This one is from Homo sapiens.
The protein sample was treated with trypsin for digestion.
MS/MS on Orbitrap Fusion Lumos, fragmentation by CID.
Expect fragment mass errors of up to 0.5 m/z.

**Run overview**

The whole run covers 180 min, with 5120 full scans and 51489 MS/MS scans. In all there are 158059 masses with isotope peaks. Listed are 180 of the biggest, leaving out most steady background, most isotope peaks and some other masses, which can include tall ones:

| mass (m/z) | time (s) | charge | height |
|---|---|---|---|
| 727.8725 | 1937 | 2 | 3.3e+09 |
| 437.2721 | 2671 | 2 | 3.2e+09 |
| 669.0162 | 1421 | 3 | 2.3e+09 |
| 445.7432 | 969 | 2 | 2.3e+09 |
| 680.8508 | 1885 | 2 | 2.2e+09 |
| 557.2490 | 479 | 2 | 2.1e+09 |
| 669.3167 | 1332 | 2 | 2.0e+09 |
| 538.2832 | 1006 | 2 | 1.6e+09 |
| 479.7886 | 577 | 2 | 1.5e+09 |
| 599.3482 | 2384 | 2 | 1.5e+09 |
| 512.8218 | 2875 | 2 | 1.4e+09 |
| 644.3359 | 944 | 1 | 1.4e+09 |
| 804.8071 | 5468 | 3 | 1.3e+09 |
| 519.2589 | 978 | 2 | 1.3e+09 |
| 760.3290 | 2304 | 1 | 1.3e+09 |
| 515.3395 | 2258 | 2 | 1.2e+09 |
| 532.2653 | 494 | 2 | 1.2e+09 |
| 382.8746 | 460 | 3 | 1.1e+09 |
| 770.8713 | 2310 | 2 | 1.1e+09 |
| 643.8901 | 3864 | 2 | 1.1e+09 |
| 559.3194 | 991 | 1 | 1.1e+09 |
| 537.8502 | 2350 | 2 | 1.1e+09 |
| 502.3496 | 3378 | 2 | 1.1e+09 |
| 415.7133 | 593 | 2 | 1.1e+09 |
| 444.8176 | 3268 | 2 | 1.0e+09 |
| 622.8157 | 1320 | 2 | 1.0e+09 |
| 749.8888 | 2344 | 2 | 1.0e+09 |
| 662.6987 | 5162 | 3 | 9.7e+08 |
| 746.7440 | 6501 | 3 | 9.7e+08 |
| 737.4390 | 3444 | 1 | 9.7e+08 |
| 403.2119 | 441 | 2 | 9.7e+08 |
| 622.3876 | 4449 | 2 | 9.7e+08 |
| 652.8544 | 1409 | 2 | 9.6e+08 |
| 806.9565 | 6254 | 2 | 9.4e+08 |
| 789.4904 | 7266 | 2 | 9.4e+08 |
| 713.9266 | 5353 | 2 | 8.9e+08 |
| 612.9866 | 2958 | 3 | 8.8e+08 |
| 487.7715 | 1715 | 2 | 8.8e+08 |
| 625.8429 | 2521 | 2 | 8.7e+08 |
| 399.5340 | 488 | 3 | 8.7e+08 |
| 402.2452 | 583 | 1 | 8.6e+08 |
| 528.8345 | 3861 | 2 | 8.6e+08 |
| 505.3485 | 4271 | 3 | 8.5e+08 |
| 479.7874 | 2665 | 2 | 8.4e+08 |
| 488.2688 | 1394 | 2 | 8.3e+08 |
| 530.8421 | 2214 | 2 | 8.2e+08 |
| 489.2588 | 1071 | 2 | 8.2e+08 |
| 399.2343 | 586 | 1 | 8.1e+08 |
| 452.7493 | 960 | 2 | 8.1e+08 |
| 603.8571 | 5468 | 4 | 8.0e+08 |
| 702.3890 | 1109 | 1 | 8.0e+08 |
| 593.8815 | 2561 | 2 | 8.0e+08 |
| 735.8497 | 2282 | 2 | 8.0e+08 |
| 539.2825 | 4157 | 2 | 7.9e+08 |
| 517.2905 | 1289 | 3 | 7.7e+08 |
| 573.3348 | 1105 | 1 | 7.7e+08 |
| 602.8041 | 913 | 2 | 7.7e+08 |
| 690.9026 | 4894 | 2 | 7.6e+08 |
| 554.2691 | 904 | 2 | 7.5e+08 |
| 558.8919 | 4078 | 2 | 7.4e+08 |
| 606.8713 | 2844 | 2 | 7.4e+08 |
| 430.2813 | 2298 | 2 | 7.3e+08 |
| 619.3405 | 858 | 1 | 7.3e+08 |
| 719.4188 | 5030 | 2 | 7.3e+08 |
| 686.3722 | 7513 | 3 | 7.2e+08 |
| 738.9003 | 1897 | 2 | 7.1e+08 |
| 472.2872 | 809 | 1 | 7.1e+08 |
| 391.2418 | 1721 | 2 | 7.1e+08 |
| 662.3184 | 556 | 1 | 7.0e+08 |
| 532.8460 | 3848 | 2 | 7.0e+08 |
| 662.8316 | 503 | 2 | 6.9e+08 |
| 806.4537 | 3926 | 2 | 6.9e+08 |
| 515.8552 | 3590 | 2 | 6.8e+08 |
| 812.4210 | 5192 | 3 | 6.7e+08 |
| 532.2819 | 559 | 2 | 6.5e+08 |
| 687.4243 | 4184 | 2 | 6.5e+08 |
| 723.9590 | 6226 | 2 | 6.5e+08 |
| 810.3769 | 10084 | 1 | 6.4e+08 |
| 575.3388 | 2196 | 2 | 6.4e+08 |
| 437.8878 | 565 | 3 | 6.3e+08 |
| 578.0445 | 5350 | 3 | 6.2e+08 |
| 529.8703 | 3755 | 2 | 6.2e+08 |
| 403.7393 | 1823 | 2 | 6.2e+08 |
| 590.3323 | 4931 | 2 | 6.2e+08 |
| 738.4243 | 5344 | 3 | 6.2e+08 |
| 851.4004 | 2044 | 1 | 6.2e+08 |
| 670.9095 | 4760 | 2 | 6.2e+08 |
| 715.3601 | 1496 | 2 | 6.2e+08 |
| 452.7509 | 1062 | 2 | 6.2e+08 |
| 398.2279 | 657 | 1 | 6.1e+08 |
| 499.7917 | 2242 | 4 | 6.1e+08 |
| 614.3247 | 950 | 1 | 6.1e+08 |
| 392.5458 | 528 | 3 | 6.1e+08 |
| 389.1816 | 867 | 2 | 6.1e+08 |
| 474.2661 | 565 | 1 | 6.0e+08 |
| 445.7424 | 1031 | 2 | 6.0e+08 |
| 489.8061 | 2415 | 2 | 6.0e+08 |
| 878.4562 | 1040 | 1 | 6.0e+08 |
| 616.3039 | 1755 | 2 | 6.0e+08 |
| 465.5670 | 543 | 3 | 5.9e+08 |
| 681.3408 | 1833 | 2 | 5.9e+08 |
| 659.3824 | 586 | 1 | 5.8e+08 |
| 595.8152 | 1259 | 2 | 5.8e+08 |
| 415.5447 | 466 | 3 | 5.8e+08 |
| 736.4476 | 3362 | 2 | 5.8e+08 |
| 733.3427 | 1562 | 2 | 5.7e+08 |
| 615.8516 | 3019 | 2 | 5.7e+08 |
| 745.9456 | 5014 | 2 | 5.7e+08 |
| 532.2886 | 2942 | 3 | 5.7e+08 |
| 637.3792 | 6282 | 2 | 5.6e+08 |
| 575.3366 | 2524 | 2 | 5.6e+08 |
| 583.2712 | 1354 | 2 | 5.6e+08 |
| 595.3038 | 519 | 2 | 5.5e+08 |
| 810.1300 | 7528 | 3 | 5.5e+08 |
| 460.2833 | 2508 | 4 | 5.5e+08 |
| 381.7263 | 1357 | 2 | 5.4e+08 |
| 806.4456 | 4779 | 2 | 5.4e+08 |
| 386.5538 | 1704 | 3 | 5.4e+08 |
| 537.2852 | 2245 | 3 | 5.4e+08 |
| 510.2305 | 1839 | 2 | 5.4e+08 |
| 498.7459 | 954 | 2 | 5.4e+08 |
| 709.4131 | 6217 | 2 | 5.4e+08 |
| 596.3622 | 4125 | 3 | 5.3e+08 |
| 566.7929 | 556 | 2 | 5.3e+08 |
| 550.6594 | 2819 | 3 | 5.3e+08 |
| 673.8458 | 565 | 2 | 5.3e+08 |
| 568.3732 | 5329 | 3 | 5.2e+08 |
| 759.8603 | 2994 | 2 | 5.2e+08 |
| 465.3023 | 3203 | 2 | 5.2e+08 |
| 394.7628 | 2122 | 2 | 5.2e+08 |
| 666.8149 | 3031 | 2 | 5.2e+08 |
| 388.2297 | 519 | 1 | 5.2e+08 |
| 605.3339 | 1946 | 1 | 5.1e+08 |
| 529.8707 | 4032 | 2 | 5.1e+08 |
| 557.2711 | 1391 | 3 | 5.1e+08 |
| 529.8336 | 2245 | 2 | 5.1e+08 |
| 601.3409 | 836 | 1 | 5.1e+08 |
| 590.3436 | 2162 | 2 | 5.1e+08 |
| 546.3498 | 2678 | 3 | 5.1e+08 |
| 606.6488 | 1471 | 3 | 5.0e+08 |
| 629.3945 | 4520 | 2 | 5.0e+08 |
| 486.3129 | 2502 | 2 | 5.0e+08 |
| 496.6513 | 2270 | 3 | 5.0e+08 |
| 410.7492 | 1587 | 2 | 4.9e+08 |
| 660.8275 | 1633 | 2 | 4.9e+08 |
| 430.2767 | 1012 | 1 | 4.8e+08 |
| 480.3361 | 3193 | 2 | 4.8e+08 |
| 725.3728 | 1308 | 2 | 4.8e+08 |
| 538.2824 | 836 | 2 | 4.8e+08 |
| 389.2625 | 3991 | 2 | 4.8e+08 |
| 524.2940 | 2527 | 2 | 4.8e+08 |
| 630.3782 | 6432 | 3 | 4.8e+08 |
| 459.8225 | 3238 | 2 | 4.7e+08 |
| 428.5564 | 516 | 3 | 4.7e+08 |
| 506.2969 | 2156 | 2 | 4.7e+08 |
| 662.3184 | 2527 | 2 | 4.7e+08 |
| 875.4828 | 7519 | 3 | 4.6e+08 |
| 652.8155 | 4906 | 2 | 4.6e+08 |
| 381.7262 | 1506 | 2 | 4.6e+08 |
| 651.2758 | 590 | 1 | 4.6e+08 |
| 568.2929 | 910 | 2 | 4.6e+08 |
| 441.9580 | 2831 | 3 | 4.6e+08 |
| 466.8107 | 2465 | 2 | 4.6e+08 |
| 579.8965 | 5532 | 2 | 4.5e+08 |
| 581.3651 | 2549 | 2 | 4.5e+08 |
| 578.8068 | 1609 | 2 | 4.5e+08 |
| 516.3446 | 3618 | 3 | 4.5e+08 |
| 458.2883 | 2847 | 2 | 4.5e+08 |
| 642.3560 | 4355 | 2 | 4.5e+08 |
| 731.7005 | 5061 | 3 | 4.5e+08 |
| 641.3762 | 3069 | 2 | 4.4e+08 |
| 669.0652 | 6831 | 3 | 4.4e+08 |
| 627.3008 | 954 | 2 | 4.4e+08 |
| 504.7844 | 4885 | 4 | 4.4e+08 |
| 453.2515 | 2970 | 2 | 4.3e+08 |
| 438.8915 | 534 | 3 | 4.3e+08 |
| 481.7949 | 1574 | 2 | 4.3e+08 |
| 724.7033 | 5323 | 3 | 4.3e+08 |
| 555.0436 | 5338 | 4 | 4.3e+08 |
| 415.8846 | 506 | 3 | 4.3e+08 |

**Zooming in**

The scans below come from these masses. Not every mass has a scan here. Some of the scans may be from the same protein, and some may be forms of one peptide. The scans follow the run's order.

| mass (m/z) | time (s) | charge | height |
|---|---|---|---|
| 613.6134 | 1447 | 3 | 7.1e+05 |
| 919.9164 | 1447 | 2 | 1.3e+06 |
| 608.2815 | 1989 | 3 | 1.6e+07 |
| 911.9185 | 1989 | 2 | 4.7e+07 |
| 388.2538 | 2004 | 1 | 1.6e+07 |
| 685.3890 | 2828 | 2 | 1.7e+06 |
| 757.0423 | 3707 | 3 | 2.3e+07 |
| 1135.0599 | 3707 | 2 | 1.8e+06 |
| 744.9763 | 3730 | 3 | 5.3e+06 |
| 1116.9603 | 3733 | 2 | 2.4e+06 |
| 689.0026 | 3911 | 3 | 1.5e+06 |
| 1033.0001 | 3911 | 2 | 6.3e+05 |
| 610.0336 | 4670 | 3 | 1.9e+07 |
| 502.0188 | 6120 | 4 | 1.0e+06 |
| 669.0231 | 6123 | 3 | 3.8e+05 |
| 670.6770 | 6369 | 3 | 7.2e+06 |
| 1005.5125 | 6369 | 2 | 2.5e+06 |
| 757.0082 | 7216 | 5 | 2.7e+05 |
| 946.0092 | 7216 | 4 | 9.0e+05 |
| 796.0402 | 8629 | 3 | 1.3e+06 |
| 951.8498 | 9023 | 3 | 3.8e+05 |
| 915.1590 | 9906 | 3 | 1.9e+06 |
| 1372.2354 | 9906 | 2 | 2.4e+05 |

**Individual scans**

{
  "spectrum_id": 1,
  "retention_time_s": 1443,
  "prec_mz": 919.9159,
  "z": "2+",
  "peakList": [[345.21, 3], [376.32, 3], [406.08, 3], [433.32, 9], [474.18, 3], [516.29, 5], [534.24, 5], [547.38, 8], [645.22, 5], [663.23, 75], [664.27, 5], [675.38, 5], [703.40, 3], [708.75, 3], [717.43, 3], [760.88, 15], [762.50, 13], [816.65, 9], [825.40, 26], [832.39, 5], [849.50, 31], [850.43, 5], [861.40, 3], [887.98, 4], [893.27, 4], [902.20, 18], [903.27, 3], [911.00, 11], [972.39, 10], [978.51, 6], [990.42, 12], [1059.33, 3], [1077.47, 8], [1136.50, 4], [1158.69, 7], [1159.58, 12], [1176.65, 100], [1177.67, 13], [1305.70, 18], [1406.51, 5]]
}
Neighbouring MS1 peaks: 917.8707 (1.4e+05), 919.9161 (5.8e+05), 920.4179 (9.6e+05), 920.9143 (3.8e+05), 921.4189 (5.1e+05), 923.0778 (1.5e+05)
First choice: [Acetyl]-M[Oxidation]ESQEPTESSQNGK[TMT6plex]
How sure: very strong
Alternatives: none in contention
From: ADP-sugar pyrophosphatase (NUDT5, Q9UKK9)
Peak assignments: 376.32 -> y1; 433.32 -> y2; 547.38 -> y3; 675.38 -> y4; 762.50 -> y5; 849.50 -> y6; 978.51 -> y7; 1176.65 -> y9; 1305.70 -> y10; 717.43 -> y11^2; 760.88 -> y12^2; 825.40 -> y13^2; 406.08 -> b3; 534.24 -> b4; 663.23 -> b5; 861.40 -> b7; 990.42 -> b8; 1077.47 -> b9; 1406.51 -> b12; 832.39 -> y6-NH3; 1158.69 -> y9-H2O; 1159.58 -> y9-NH3; 816.65 -> y13-H2O^2; 516.29 -> b4-H2O; 645.22 -> b5-H2O; 972.39 -> b8-H2O; 1059.33 -> b9-H2O; 1136.50 -> a10; 911.00 -> p-H2O^2; 664.27 -> b5 13C; 850.43 -> y6 13C; 1177.67 -> y9 13C

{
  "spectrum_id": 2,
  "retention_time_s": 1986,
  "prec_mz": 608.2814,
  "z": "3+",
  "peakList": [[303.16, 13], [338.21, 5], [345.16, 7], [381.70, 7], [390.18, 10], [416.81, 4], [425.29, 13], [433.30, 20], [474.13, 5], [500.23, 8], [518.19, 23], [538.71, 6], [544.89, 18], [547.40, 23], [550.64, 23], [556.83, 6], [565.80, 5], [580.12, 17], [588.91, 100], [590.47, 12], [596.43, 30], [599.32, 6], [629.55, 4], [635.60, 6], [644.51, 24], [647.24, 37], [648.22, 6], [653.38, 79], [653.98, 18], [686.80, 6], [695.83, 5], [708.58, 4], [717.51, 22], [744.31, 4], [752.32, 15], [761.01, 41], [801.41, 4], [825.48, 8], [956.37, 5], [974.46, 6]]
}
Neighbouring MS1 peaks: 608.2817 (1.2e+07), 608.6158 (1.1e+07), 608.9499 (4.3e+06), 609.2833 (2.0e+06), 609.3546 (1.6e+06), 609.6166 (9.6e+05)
Against scan 1, the neutral mass is about 15.99 Da lighter. Recurring here: scan 1's y2, y3, y11^2, y12^2 and y13^2. Moved by the same mass: that scan's b3 to 390.18, b4 to 518.19, b5 to 647.24, b8 to 974.46.
First choice: [Acetyl]-MESQEPTESSQNGK[TMT6plex]
How sure: very strong
Alternatives: none in contention
From: ADP-sugar pyrophosphatase (NUDT5, Q9UKK9)
Peak assignments: 433.30 -> y2; 547.40 -> y3; 338.21 -> y4^2; 381.70 -> y5^2; 425.29 -> y6^2; 588.91 -> y9^2; 653.38 -> y10^2; 717.51 -> y11^2; 761.01 -> y12^2; 825.48 -> y13^2; 303.16 -> b2; 390.18 -> b3; 518.19 -> b4; 647.24 -> b5; 744.31 -> b6; 974.46 -> b8; 695.83 -> b12^2; 644.51 -> y10-H2O^2; 500.23 -> b4-H2O; 956.37 -> b8-H2O; 565.80 -> b10-H2O^2; 686.80 -> b12-H2O^2; 648.22 -> b5 13C

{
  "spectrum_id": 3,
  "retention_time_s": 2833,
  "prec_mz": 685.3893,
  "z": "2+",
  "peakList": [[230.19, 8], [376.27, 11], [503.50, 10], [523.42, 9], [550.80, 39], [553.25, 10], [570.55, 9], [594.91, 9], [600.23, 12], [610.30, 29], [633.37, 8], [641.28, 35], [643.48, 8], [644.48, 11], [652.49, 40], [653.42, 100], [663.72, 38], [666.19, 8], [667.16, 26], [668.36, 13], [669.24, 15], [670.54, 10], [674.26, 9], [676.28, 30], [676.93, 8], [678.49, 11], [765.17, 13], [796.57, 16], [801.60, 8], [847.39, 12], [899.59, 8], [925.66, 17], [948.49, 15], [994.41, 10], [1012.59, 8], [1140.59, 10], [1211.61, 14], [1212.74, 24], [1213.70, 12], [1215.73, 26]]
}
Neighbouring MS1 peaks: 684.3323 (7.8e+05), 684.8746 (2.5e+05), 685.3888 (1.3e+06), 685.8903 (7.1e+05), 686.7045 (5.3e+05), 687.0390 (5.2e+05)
First choice: [TMT6plex]-SQESVSFK[TMT6plex]
How sure: very strong
Alternatives: none in contention
From: Zinc finger protein 33A (ZNF33A, Q06730)
Peak assignments: 376.27 -> y1; 523.42 -> y2; 610.30 -> y3; 796.57 -> y5; 925.66 -> y6; 847.39 -> b6; 994.41 -> b7; 643.48 -> b4-H2O; 633.37 -> a4; 676.28 -> p-H2O^2

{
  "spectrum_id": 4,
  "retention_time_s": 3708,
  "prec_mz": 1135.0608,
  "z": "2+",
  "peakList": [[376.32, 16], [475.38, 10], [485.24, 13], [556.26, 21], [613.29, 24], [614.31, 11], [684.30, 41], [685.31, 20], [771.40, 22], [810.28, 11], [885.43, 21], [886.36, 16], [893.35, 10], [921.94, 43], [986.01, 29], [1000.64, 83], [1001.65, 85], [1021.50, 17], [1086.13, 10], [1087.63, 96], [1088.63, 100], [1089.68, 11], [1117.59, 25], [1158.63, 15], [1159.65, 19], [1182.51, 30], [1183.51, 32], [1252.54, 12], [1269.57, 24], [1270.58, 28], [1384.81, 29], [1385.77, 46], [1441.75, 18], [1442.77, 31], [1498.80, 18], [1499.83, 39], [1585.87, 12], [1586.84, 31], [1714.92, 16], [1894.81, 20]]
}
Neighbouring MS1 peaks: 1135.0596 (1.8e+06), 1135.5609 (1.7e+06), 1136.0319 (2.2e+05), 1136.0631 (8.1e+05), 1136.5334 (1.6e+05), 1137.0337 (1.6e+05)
First choice: [Acetyl]-GEAGAGAGASGGPEASPEAEVVK[TMT6plex]
How sure: very strong
Alternatives: none in contention
From: Protein HGH1 homolog (HGH1, Q9BTY7)
Peak assignments: 376.32 -> y1; 475.38 -> y2; 1000.64 -> y7; 1087.63 -> y8; 1158.63 -> y9; 1384.81 -> y11; 1441.75 -> y12; 1498.80 -> y13; 1585.87 -> y14; 893.35 -> y17^2; 921.94 -> y18^2; 1021.50 -> y21^2; 485.24 -> b6; 556.26 -> b7; 613.29 -> b8; 684.30 -> b9; 771.40 -> b10; 885.43 -> b12; 1182.51 -> b15; 1269.57 -> b16; 810.28 -> b11-H2O; 1252.54 -> b16-NH3; 614.31 -> b8 13C; 685.31 -> b9 13C

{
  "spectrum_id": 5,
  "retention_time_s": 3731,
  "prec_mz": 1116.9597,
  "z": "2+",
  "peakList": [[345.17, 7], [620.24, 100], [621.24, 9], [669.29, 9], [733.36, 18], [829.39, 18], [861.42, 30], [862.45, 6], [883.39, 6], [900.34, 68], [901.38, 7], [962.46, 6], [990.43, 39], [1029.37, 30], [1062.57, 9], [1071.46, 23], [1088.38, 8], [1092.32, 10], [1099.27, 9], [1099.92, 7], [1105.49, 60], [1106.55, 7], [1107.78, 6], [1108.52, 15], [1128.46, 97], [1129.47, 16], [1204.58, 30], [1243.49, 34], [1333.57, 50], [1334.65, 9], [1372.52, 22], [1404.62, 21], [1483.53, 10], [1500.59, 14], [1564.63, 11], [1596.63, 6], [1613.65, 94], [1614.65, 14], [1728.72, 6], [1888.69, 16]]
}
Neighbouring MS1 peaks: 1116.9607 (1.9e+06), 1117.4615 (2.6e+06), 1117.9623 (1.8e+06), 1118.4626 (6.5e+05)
First choice: [TMT6plex]-DC[Carbamidomethyl]DLQEDVEAC[Carbamidomethyl]YNC[Carbamidomethyl]GR
How sure: very strong
Alternatives: none in contention
From: Isoform 5 of CCHC-type zinc finger nucleic acid binding protein (CNBP, P62633-5)
Peak assignments: 669.29 -> y5; 829.39 -> y6; 900.34 -> y7; 1029.37 -> y8; 1128.46 -> y9; 1243.49 -> y10; 1372.52 -> y11; 1500.59 -> y12; 1613.65 -> y13; 1728.72 -> y14; 1888.69 -> y15; 345.17 -> b1; 620.24 -> b3; 733.36 -> b4; 861.42 -> b5; 990.43 -> b6; 1105.49 -> b7; 1204.58 -> b8; 1333.57 -> b9; 1404.62 -> b10; 1564.63 -> b11; 883.39 -> y7-NH3; 1483.53 -> y12-NH3; 1596.63 -> y13-NH3; 1088.38 -> b7-NH3; 962.46 -> a6; 621.24 -> b3 13C; 862.45 -> b5 13C; 901.38 -> y7 13C; 1106.55 -> b7 13C; 1129.47 -> y9 13C; 1334.65 -> b9 13C; 1614.65 -> y13 13C

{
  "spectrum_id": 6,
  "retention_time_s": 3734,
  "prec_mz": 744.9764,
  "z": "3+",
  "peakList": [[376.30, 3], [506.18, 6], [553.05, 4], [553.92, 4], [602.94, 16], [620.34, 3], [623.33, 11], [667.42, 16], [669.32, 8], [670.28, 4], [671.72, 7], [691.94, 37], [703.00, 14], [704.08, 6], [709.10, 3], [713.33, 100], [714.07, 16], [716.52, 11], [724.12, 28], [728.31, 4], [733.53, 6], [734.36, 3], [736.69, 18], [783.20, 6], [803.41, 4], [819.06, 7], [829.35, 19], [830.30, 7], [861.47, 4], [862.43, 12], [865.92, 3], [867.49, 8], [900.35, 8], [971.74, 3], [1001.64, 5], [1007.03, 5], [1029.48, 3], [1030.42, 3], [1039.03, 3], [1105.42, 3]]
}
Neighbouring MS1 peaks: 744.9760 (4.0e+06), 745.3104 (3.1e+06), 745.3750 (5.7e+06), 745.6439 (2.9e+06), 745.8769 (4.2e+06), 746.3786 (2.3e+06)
The same neutral mass as scan 5, in a different charge state and at about the same time. The peaks in common include scan 5's b3, b5, b7, y5, y6, y7 and y8.
First choice: [TMT6plex]-DC[Carbamidomethyl]DLQEDVEAC[Carbamidomethyl]YNC[Carbamidomethyl]GR
How sure: strong
Alternatives: none in contention
From: Isoform 5 of CCHC-type zinc finger nucleic acid binding protein (CNBP, P62633-5)
Peak assignments: 669.32 -> y5; 829.35 -> y6; 900.35 -> y7; 1029.48 -> y8; 620.34 -> b3; 861.47 -> b5; 1105.42 -> b7; 602.94 -> b8^2; 667.42 -> b9^2; 703.00 -> b10^2; 1001.64 -> b14^2; 670.28 -> y5 13C; 830.30 -> y6 13C

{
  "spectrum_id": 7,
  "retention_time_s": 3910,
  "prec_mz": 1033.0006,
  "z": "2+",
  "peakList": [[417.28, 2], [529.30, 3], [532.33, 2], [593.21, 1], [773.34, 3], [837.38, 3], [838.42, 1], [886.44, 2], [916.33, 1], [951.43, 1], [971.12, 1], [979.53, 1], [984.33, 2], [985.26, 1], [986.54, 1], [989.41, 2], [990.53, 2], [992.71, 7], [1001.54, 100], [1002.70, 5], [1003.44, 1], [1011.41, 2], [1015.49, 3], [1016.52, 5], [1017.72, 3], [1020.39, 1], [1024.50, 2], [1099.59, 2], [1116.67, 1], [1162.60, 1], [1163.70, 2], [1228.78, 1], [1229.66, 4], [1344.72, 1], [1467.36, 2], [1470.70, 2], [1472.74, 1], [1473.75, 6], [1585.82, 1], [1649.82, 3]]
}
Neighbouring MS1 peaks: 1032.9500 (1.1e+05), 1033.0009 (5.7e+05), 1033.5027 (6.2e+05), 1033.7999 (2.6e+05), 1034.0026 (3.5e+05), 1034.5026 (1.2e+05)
First choice: [TMT6plex]-TM[Oxidation]DEDIVIQQDDEIR
How sure: strong
Alternatives: none in contention
From: DNA-directed RNA polymerase II subunit RPB7 (POLR2G, P62487)
Peak assignments: 417.28 -> y3; 532.33 -> y4; 1016.52 -> y8; 837.38 -> b5; 1162.60 -> b8; 838.42 -> b5 13C; 1017.72 -> y8 13C

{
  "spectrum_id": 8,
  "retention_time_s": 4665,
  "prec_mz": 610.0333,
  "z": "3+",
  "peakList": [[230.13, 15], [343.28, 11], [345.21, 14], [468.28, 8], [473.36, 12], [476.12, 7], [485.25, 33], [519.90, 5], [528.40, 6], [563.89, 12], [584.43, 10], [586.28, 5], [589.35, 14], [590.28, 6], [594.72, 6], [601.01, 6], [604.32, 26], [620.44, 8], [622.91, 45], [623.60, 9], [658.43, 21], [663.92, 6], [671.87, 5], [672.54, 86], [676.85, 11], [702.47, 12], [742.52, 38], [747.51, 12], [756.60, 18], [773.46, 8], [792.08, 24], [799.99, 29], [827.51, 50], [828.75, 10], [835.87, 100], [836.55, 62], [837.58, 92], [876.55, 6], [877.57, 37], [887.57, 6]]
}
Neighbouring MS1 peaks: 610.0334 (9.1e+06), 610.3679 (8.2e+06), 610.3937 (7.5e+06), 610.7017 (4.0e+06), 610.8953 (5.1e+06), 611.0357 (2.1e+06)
First choice: [TMT6plex]-DMLLANK[TMT6plex]VPAAAR
How sure: very strong
Alternatives: none in contention
From: Large ribosomal subunit protein uL10 (RPLP0, P05388) (or a close relative)
Peak assignments: 485.25 -> y5; 584.43 -> y6; 528.40 -> y8^2; 563.89 -> y9^2; 620.44 -> y10^2; 676.85 -> y11^2; 742.52 -> y12^2; 345.21 -> b1; 476.12 -> b2; 589.35 -> b3; 702.47 -> b4; 773.46 -> b5; 887.57 -> b6; 622.91 -> b7^2; 672.54 -> b8^2; 756.60 -> b10^2; 792.08 -> b11^2; 827.51 -> b12^2; 468.28 -> y5-NH3; 747.51 -> b10-H2O^2; 604.32 -> p-H2O^3; 590.28 -> b3 13C

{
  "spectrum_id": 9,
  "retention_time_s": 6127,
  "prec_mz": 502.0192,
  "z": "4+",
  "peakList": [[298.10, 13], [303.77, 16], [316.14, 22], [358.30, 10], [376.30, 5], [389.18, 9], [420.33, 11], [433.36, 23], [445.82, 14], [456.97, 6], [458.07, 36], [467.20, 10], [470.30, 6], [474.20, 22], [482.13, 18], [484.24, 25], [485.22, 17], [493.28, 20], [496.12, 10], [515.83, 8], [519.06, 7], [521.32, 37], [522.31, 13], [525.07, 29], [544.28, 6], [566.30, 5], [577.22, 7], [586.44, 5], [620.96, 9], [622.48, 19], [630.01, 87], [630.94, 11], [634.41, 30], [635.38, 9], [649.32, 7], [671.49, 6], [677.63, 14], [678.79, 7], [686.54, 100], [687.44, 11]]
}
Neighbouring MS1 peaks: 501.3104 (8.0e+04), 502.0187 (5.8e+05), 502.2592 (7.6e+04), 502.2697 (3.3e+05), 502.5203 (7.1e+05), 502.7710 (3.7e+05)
First choice: [TMT6plex]-QYIISEELISEGK[TMT6plex] and a calcium ion in place of two protons (+37.947 Da), position not fixed by the fragments
How sure: strong
Alternatives: none in contention
From: ADP-sugar pyrophosphatase (NUDT5, Q9UKK9)
Peak assignments: 376.30 -> y1; 433.36 -> y2; 649.32 -> y4; 586.44 -> y8^2; 630.01 -> y9^2; 686.54 -> y10^2; 358.30 -> b1; 521.32 -> b2; 634.41 -> b3; 622.48 -> b8^2; 544.28 -> y3-H2O; 493.28 -> a2; 522.31 -> b2 13C; 635.38 -> b3 13C

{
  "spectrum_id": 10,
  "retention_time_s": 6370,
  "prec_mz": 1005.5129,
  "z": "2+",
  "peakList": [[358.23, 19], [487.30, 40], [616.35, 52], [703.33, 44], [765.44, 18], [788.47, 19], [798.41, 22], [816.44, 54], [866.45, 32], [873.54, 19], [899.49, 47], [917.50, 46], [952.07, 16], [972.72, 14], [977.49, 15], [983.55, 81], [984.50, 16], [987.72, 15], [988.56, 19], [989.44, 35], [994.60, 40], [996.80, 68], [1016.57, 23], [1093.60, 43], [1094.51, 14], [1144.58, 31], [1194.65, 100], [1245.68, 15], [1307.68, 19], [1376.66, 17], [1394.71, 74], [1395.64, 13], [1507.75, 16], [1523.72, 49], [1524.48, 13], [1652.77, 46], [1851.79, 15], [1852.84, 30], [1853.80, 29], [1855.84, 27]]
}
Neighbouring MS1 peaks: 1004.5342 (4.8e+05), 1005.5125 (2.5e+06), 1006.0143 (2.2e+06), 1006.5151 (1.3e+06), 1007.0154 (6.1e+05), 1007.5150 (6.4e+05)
First choice: [TMT6plex]-QEESITVQTMMNTLR
How sure: very strong
Alternatives: none in contention
From: Secernin-1 (SCRN1, Q12765)
Peak assignments: 765.44 -> y6; 866.45 -> y7; 994.60 -> y8; 1093.60 -> y9; 1194.65 -> y10; 1307.68 -> y11; 1394.71 -> y12; 1523.72 -> y13; 1652.77 -> y14; 358.23 -> b1; 487.30 -> b2; 616.35 -> b3; 703.33 -> b4; 816.44 -> b5; 917.50 -> b6; 1016.57 -> b7; 1144.58 -> b8; 1245.68 -> b9; 1376.66 -> b10; 1507.75 -> b11; 977.49 -> y8-NH3; 798.41 -> b5-H2O; 899.49 -> b6-H2O; 788.47 -> a5; 988.56 -> a7; 996.80 -> p-H2O^2; 1094.51 -> y9 13C; 1395.64 -> y12 13C

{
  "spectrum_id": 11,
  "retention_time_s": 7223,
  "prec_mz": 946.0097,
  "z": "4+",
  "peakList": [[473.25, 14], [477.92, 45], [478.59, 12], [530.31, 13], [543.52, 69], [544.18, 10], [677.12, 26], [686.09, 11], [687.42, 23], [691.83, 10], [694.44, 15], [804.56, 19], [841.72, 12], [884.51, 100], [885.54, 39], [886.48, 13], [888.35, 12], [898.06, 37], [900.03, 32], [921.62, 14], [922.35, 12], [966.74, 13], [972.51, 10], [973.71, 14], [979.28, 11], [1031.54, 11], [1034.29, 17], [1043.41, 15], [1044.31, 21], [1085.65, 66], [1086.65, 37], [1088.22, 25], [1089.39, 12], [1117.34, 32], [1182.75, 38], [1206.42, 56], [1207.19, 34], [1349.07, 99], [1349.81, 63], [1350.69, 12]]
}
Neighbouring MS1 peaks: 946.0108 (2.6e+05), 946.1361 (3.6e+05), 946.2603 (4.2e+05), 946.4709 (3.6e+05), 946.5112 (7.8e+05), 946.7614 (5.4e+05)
First choice: [TMT6plex]-DTQLLTAIPTSPEPTGLEATAASTSTLPAGEGPK[TMT6plex]
How sure: strong
Alternatives: none in contention
From: Syndecan-1 (SDC1, P18827)
Peak assignments: 473.25 -> y2; 530.31 -> y3; 884.51 -> y7; 1206.42 -> y23^2; 1349.07 -> y26^2; 687.42 -> b4; 972.51 -> b7; 1085.65 -> b8; 543.52 -> b8^2; 1182.75 -> b9; 686.09 -> b11^2; 898.06 -> b15^2; 885.54 -> y7 13C; 1086.65 -> b8 13C

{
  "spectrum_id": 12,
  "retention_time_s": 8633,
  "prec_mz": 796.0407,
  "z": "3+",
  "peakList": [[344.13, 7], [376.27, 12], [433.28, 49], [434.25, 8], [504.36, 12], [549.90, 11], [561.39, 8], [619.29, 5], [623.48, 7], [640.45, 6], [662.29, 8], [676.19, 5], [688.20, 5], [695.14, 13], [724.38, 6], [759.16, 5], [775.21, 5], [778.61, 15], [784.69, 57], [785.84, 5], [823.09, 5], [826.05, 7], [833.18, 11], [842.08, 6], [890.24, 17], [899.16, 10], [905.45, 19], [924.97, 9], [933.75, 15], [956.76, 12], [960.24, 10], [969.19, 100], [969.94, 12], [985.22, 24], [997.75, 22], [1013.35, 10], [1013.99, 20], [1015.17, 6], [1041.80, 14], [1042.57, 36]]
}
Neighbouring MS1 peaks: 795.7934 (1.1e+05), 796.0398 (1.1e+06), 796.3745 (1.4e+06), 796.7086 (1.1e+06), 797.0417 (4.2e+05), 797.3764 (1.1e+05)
First choice: not identified

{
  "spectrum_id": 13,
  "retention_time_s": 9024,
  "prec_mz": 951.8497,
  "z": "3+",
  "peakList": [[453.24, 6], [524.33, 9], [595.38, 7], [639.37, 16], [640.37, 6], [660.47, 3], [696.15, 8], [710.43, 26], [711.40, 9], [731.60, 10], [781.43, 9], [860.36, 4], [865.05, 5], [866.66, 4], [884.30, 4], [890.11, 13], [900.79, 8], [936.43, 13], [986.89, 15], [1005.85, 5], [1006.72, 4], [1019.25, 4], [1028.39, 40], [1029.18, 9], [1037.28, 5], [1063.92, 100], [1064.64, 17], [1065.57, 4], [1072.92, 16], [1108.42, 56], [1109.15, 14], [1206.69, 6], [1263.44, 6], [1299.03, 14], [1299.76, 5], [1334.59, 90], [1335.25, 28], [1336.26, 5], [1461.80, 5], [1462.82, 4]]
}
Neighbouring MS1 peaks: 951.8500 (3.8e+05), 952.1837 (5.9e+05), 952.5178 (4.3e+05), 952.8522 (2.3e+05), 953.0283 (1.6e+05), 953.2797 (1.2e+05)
First choice: [TMT6plex]-AFLADPSAFVAAAPVAAATTAAPAAAAAPA
How sure: weak
Alternatives: none in contention
From: Large ribosomal subunit protein uL10 (RPLP0, P05388), if the peptide is right
Peak assignments: 639.37 -> y8; 710.43 -> y9; 781.43 -> y10; 660.47 -> b11^2; 696.15 -> b12^2; 1461.80 -> b13; 731.60 -> b13^2; 865.05 -> b16^2; 900.79 -> b17^2; 936.43 -> b18^2; 986.89 -> b19^2; 1037.28 -> b20^2; 1072.92 -> b21^2; 1108.42 -> b22^2; 1263.44 -> b26^2; 1299.03 -> b27^2; 1334.59 -> b28^2; 453.24 -> y6-H2O; 524.33 -> y7-H2O; 1028.39 -> b20-H2O^2; 1063.92 -> b21-H2O^2; 640.37 -> y8 13C; 711.40 -> y9 13C; 1462.82 -> b13 13C

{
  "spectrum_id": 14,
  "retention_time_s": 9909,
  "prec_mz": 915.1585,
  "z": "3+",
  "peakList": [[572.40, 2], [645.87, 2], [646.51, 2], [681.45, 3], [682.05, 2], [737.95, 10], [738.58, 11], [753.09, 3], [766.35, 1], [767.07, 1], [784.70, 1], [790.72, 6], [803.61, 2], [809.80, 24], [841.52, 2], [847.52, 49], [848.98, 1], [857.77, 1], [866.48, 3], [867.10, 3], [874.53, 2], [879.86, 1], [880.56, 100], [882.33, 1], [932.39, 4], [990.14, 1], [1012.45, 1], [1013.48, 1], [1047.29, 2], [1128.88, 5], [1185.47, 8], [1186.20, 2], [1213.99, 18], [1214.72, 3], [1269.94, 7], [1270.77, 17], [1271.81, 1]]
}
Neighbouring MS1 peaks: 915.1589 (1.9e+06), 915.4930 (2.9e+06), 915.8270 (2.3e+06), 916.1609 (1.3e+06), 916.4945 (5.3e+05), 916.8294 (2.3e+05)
First choice: [TMT6plex]-VDK[TMT6plex]NDIFAIGSLMDDYLGLVS
How sure: very strong
Alternatives: none in contention
From: DNA-directed RNA polymerase II subunit RPB7 (POLR2G, P62487)
Peak assignments: 572.40 -> b6^2; 645.87 -> b7^2; 681.45 -> b8^2; 737.95 -> b9^2; 809.80 -> b11^2; 866.48 -> b12^2; 932.39 -> b13^2; 1047.29 -> b15^2; 1128.88 -> b16^2; 1185.47 -> b17^2; 1213.99 -> b18^2

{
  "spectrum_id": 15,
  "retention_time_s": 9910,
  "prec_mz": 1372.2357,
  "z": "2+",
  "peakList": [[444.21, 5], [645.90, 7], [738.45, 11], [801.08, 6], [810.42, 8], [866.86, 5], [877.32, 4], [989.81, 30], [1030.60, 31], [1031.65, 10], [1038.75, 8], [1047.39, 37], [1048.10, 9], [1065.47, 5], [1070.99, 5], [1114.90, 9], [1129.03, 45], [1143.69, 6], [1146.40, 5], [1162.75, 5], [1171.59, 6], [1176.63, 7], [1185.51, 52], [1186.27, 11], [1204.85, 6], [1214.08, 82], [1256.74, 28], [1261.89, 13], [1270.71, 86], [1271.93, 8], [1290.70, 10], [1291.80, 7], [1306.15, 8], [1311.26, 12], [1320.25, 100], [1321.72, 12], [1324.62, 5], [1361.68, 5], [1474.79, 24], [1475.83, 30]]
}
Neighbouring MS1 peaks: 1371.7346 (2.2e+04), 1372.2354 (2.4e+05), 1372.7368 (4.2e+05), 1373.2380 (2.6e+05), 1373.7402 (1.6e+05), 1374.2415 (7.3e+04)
Same neutral mass as scan 14, in a different charge state and at about the same time. Recurring here: that scan's b15^2, b16^2, b17^2 and b18^2.
First choice: [TMT6plex]-VDK[TMT6plex]NDIFAIGSLMDDYLGLVS
How sure: very strong
Alternatives: none in contention
From: DNA-directed RNA polymerase II subunit RPB7 (POLR2G, P62487)
Peak assignments: 444.21 -> b2; 1030.60 -> b5; 1143.69 -> b6; 1290.70 -> b7; 1361.68 -> b8; 1474.79 -> b9; 810.42 -> b11^2; 989.81 -> b14^2; 1047.39 -> b15^2; 1129.03 -> b16^2; 1185.51 -> b17^2; 1214.08 -> b18^2; 1031.65 -> b5 13C; 1291.80 -> b7 13C

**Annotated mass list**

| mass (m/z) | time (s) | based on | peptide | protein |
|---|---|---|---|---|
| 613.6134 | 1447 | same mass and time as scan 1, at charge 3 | [Acetyl]-M[Oxidation]ESQEPTESSQNGK[TMT6plex] | NUDT5 |
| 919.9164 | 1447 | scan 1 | [Acetyl]-M[Oxidation]ESQEPTESSQNGK[TMT6plex] | NUDT5 |
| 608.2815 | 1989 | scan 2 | [Acetyl]-MESQEPTESSQNGK[TMT6plex] | NUDT5 |
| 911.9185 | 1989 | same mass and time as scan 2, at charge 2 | [Acetyl]-MESQEPTESSQNGK[TMT6plex] | NUDT5 |
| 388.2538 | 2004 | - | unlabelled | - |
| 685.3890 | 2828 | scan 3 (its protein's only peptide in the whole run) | [TMT6plex]-SQESVSFK[TMT6plex] | ZNF33A (rests on one peptide) |
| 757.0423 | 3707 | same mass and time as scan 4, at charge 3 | [Acetyl]-GEAGAGAGASGGPEASPEAEVVK[TMT6plex] | HGH1 |
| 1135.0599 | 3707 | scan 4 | [Acetyl]-GEAGAGAGASGGPEASPEAEVVK[TMT6plex] | HGH1 |
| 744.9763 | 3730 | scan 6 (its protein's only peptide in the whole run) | [TMT6plex]-DC[Carbamidomethyl]DLQEDVEAC[Carbamidomethyl]YNC[Carbamidomethyl]GR | CNBP (rests on one peptide) |
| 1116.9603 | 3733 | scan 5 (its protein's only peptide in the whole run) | [TMT6plex]-DC[Carbamidomethyl]DLQEDVEAC[Carbamidomethyl]YNC[Carbamidomethyl]GR | CNBP (rests on one peptide) |
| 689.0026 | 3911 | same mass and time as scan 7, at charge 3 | [TMT6plex]-TM[Oxidation]DEDIVIQQDDEIR | POLR2G |
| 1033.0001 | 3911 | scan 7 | [TMT6plex]-TM[Oxidation]DEDIVIQQDDEIR | POLR2G |
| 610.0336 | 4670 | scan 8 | [TMT6plex]-DMLLANK[TMT6plex]VPAAAR | RPLP0 (or a close relative) |
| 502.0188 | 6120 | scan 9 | [TMT6plex]-QYIISEELISEGK[TMT6plex] + a calcium ion in place of two protons (+37.947 Da) (site open) | NUDT5 |
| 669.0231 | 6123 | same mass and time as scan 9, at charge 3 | [TMT6plex]-QYIISEELISEGK[TMT6plex] + a calcium ion in place of two protons (+37.947 Da) (site open) | NUDT5 |
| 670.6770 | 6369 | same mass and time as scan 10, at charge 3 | [TMT6plex]-QEESITVQTMMNTLR | SCRN1 |
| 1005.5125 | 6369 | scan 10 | [TMT6plex]-QEESITVQTMMNTLR | SCRN1 |
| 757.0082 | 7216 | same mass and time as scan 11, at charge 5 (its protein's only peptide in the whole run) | [TMT6plex]-DTQLLTAIPTSPEPTGLEATAASTSTLPAGEGPK[TMT6plex] | SDC1 (rests on one peptide) |
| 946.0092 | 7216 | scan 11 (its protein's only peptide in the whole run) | [TMT6plex]-DTQLLTAIPTSPEPTGLEATAASTSTLPAGEGPK[TMT6plex] | SDC1 (rests on one peptide) |
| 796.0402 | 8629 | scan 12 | unlabelled | - |
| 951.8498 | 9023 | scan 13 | [TMT6plex]-AFLADPSAFVAAAPVAAATTAAPAAAAAPA (uncertain) | RPLP0, if the peptide is right |
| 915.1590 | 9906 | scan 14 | [TMT6plex]-VDK[TMT6plex]NDIFAIGSLMDDYLGLVS | POLR2G |
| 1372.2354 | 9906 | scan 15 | [TMT6plex]-VDK[TMT6plex]NDIFAIGSLMDDYLGLVS | POLR2G |

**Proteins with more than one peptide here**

- Scans 1, 2 and 9: 2 peptides of ADP-sugar pyrophosphatase (NUDT5, Q9UKK9). These scans cover residues 1-27 of its 219 residues.
- Scans 7, 14 and 15: 2 peptides of DNA-directed RNA polymerase II subunit RPB7 (POLR2G, P62487). These scans cover residues 130-144 and 152-172 of its 172 residues.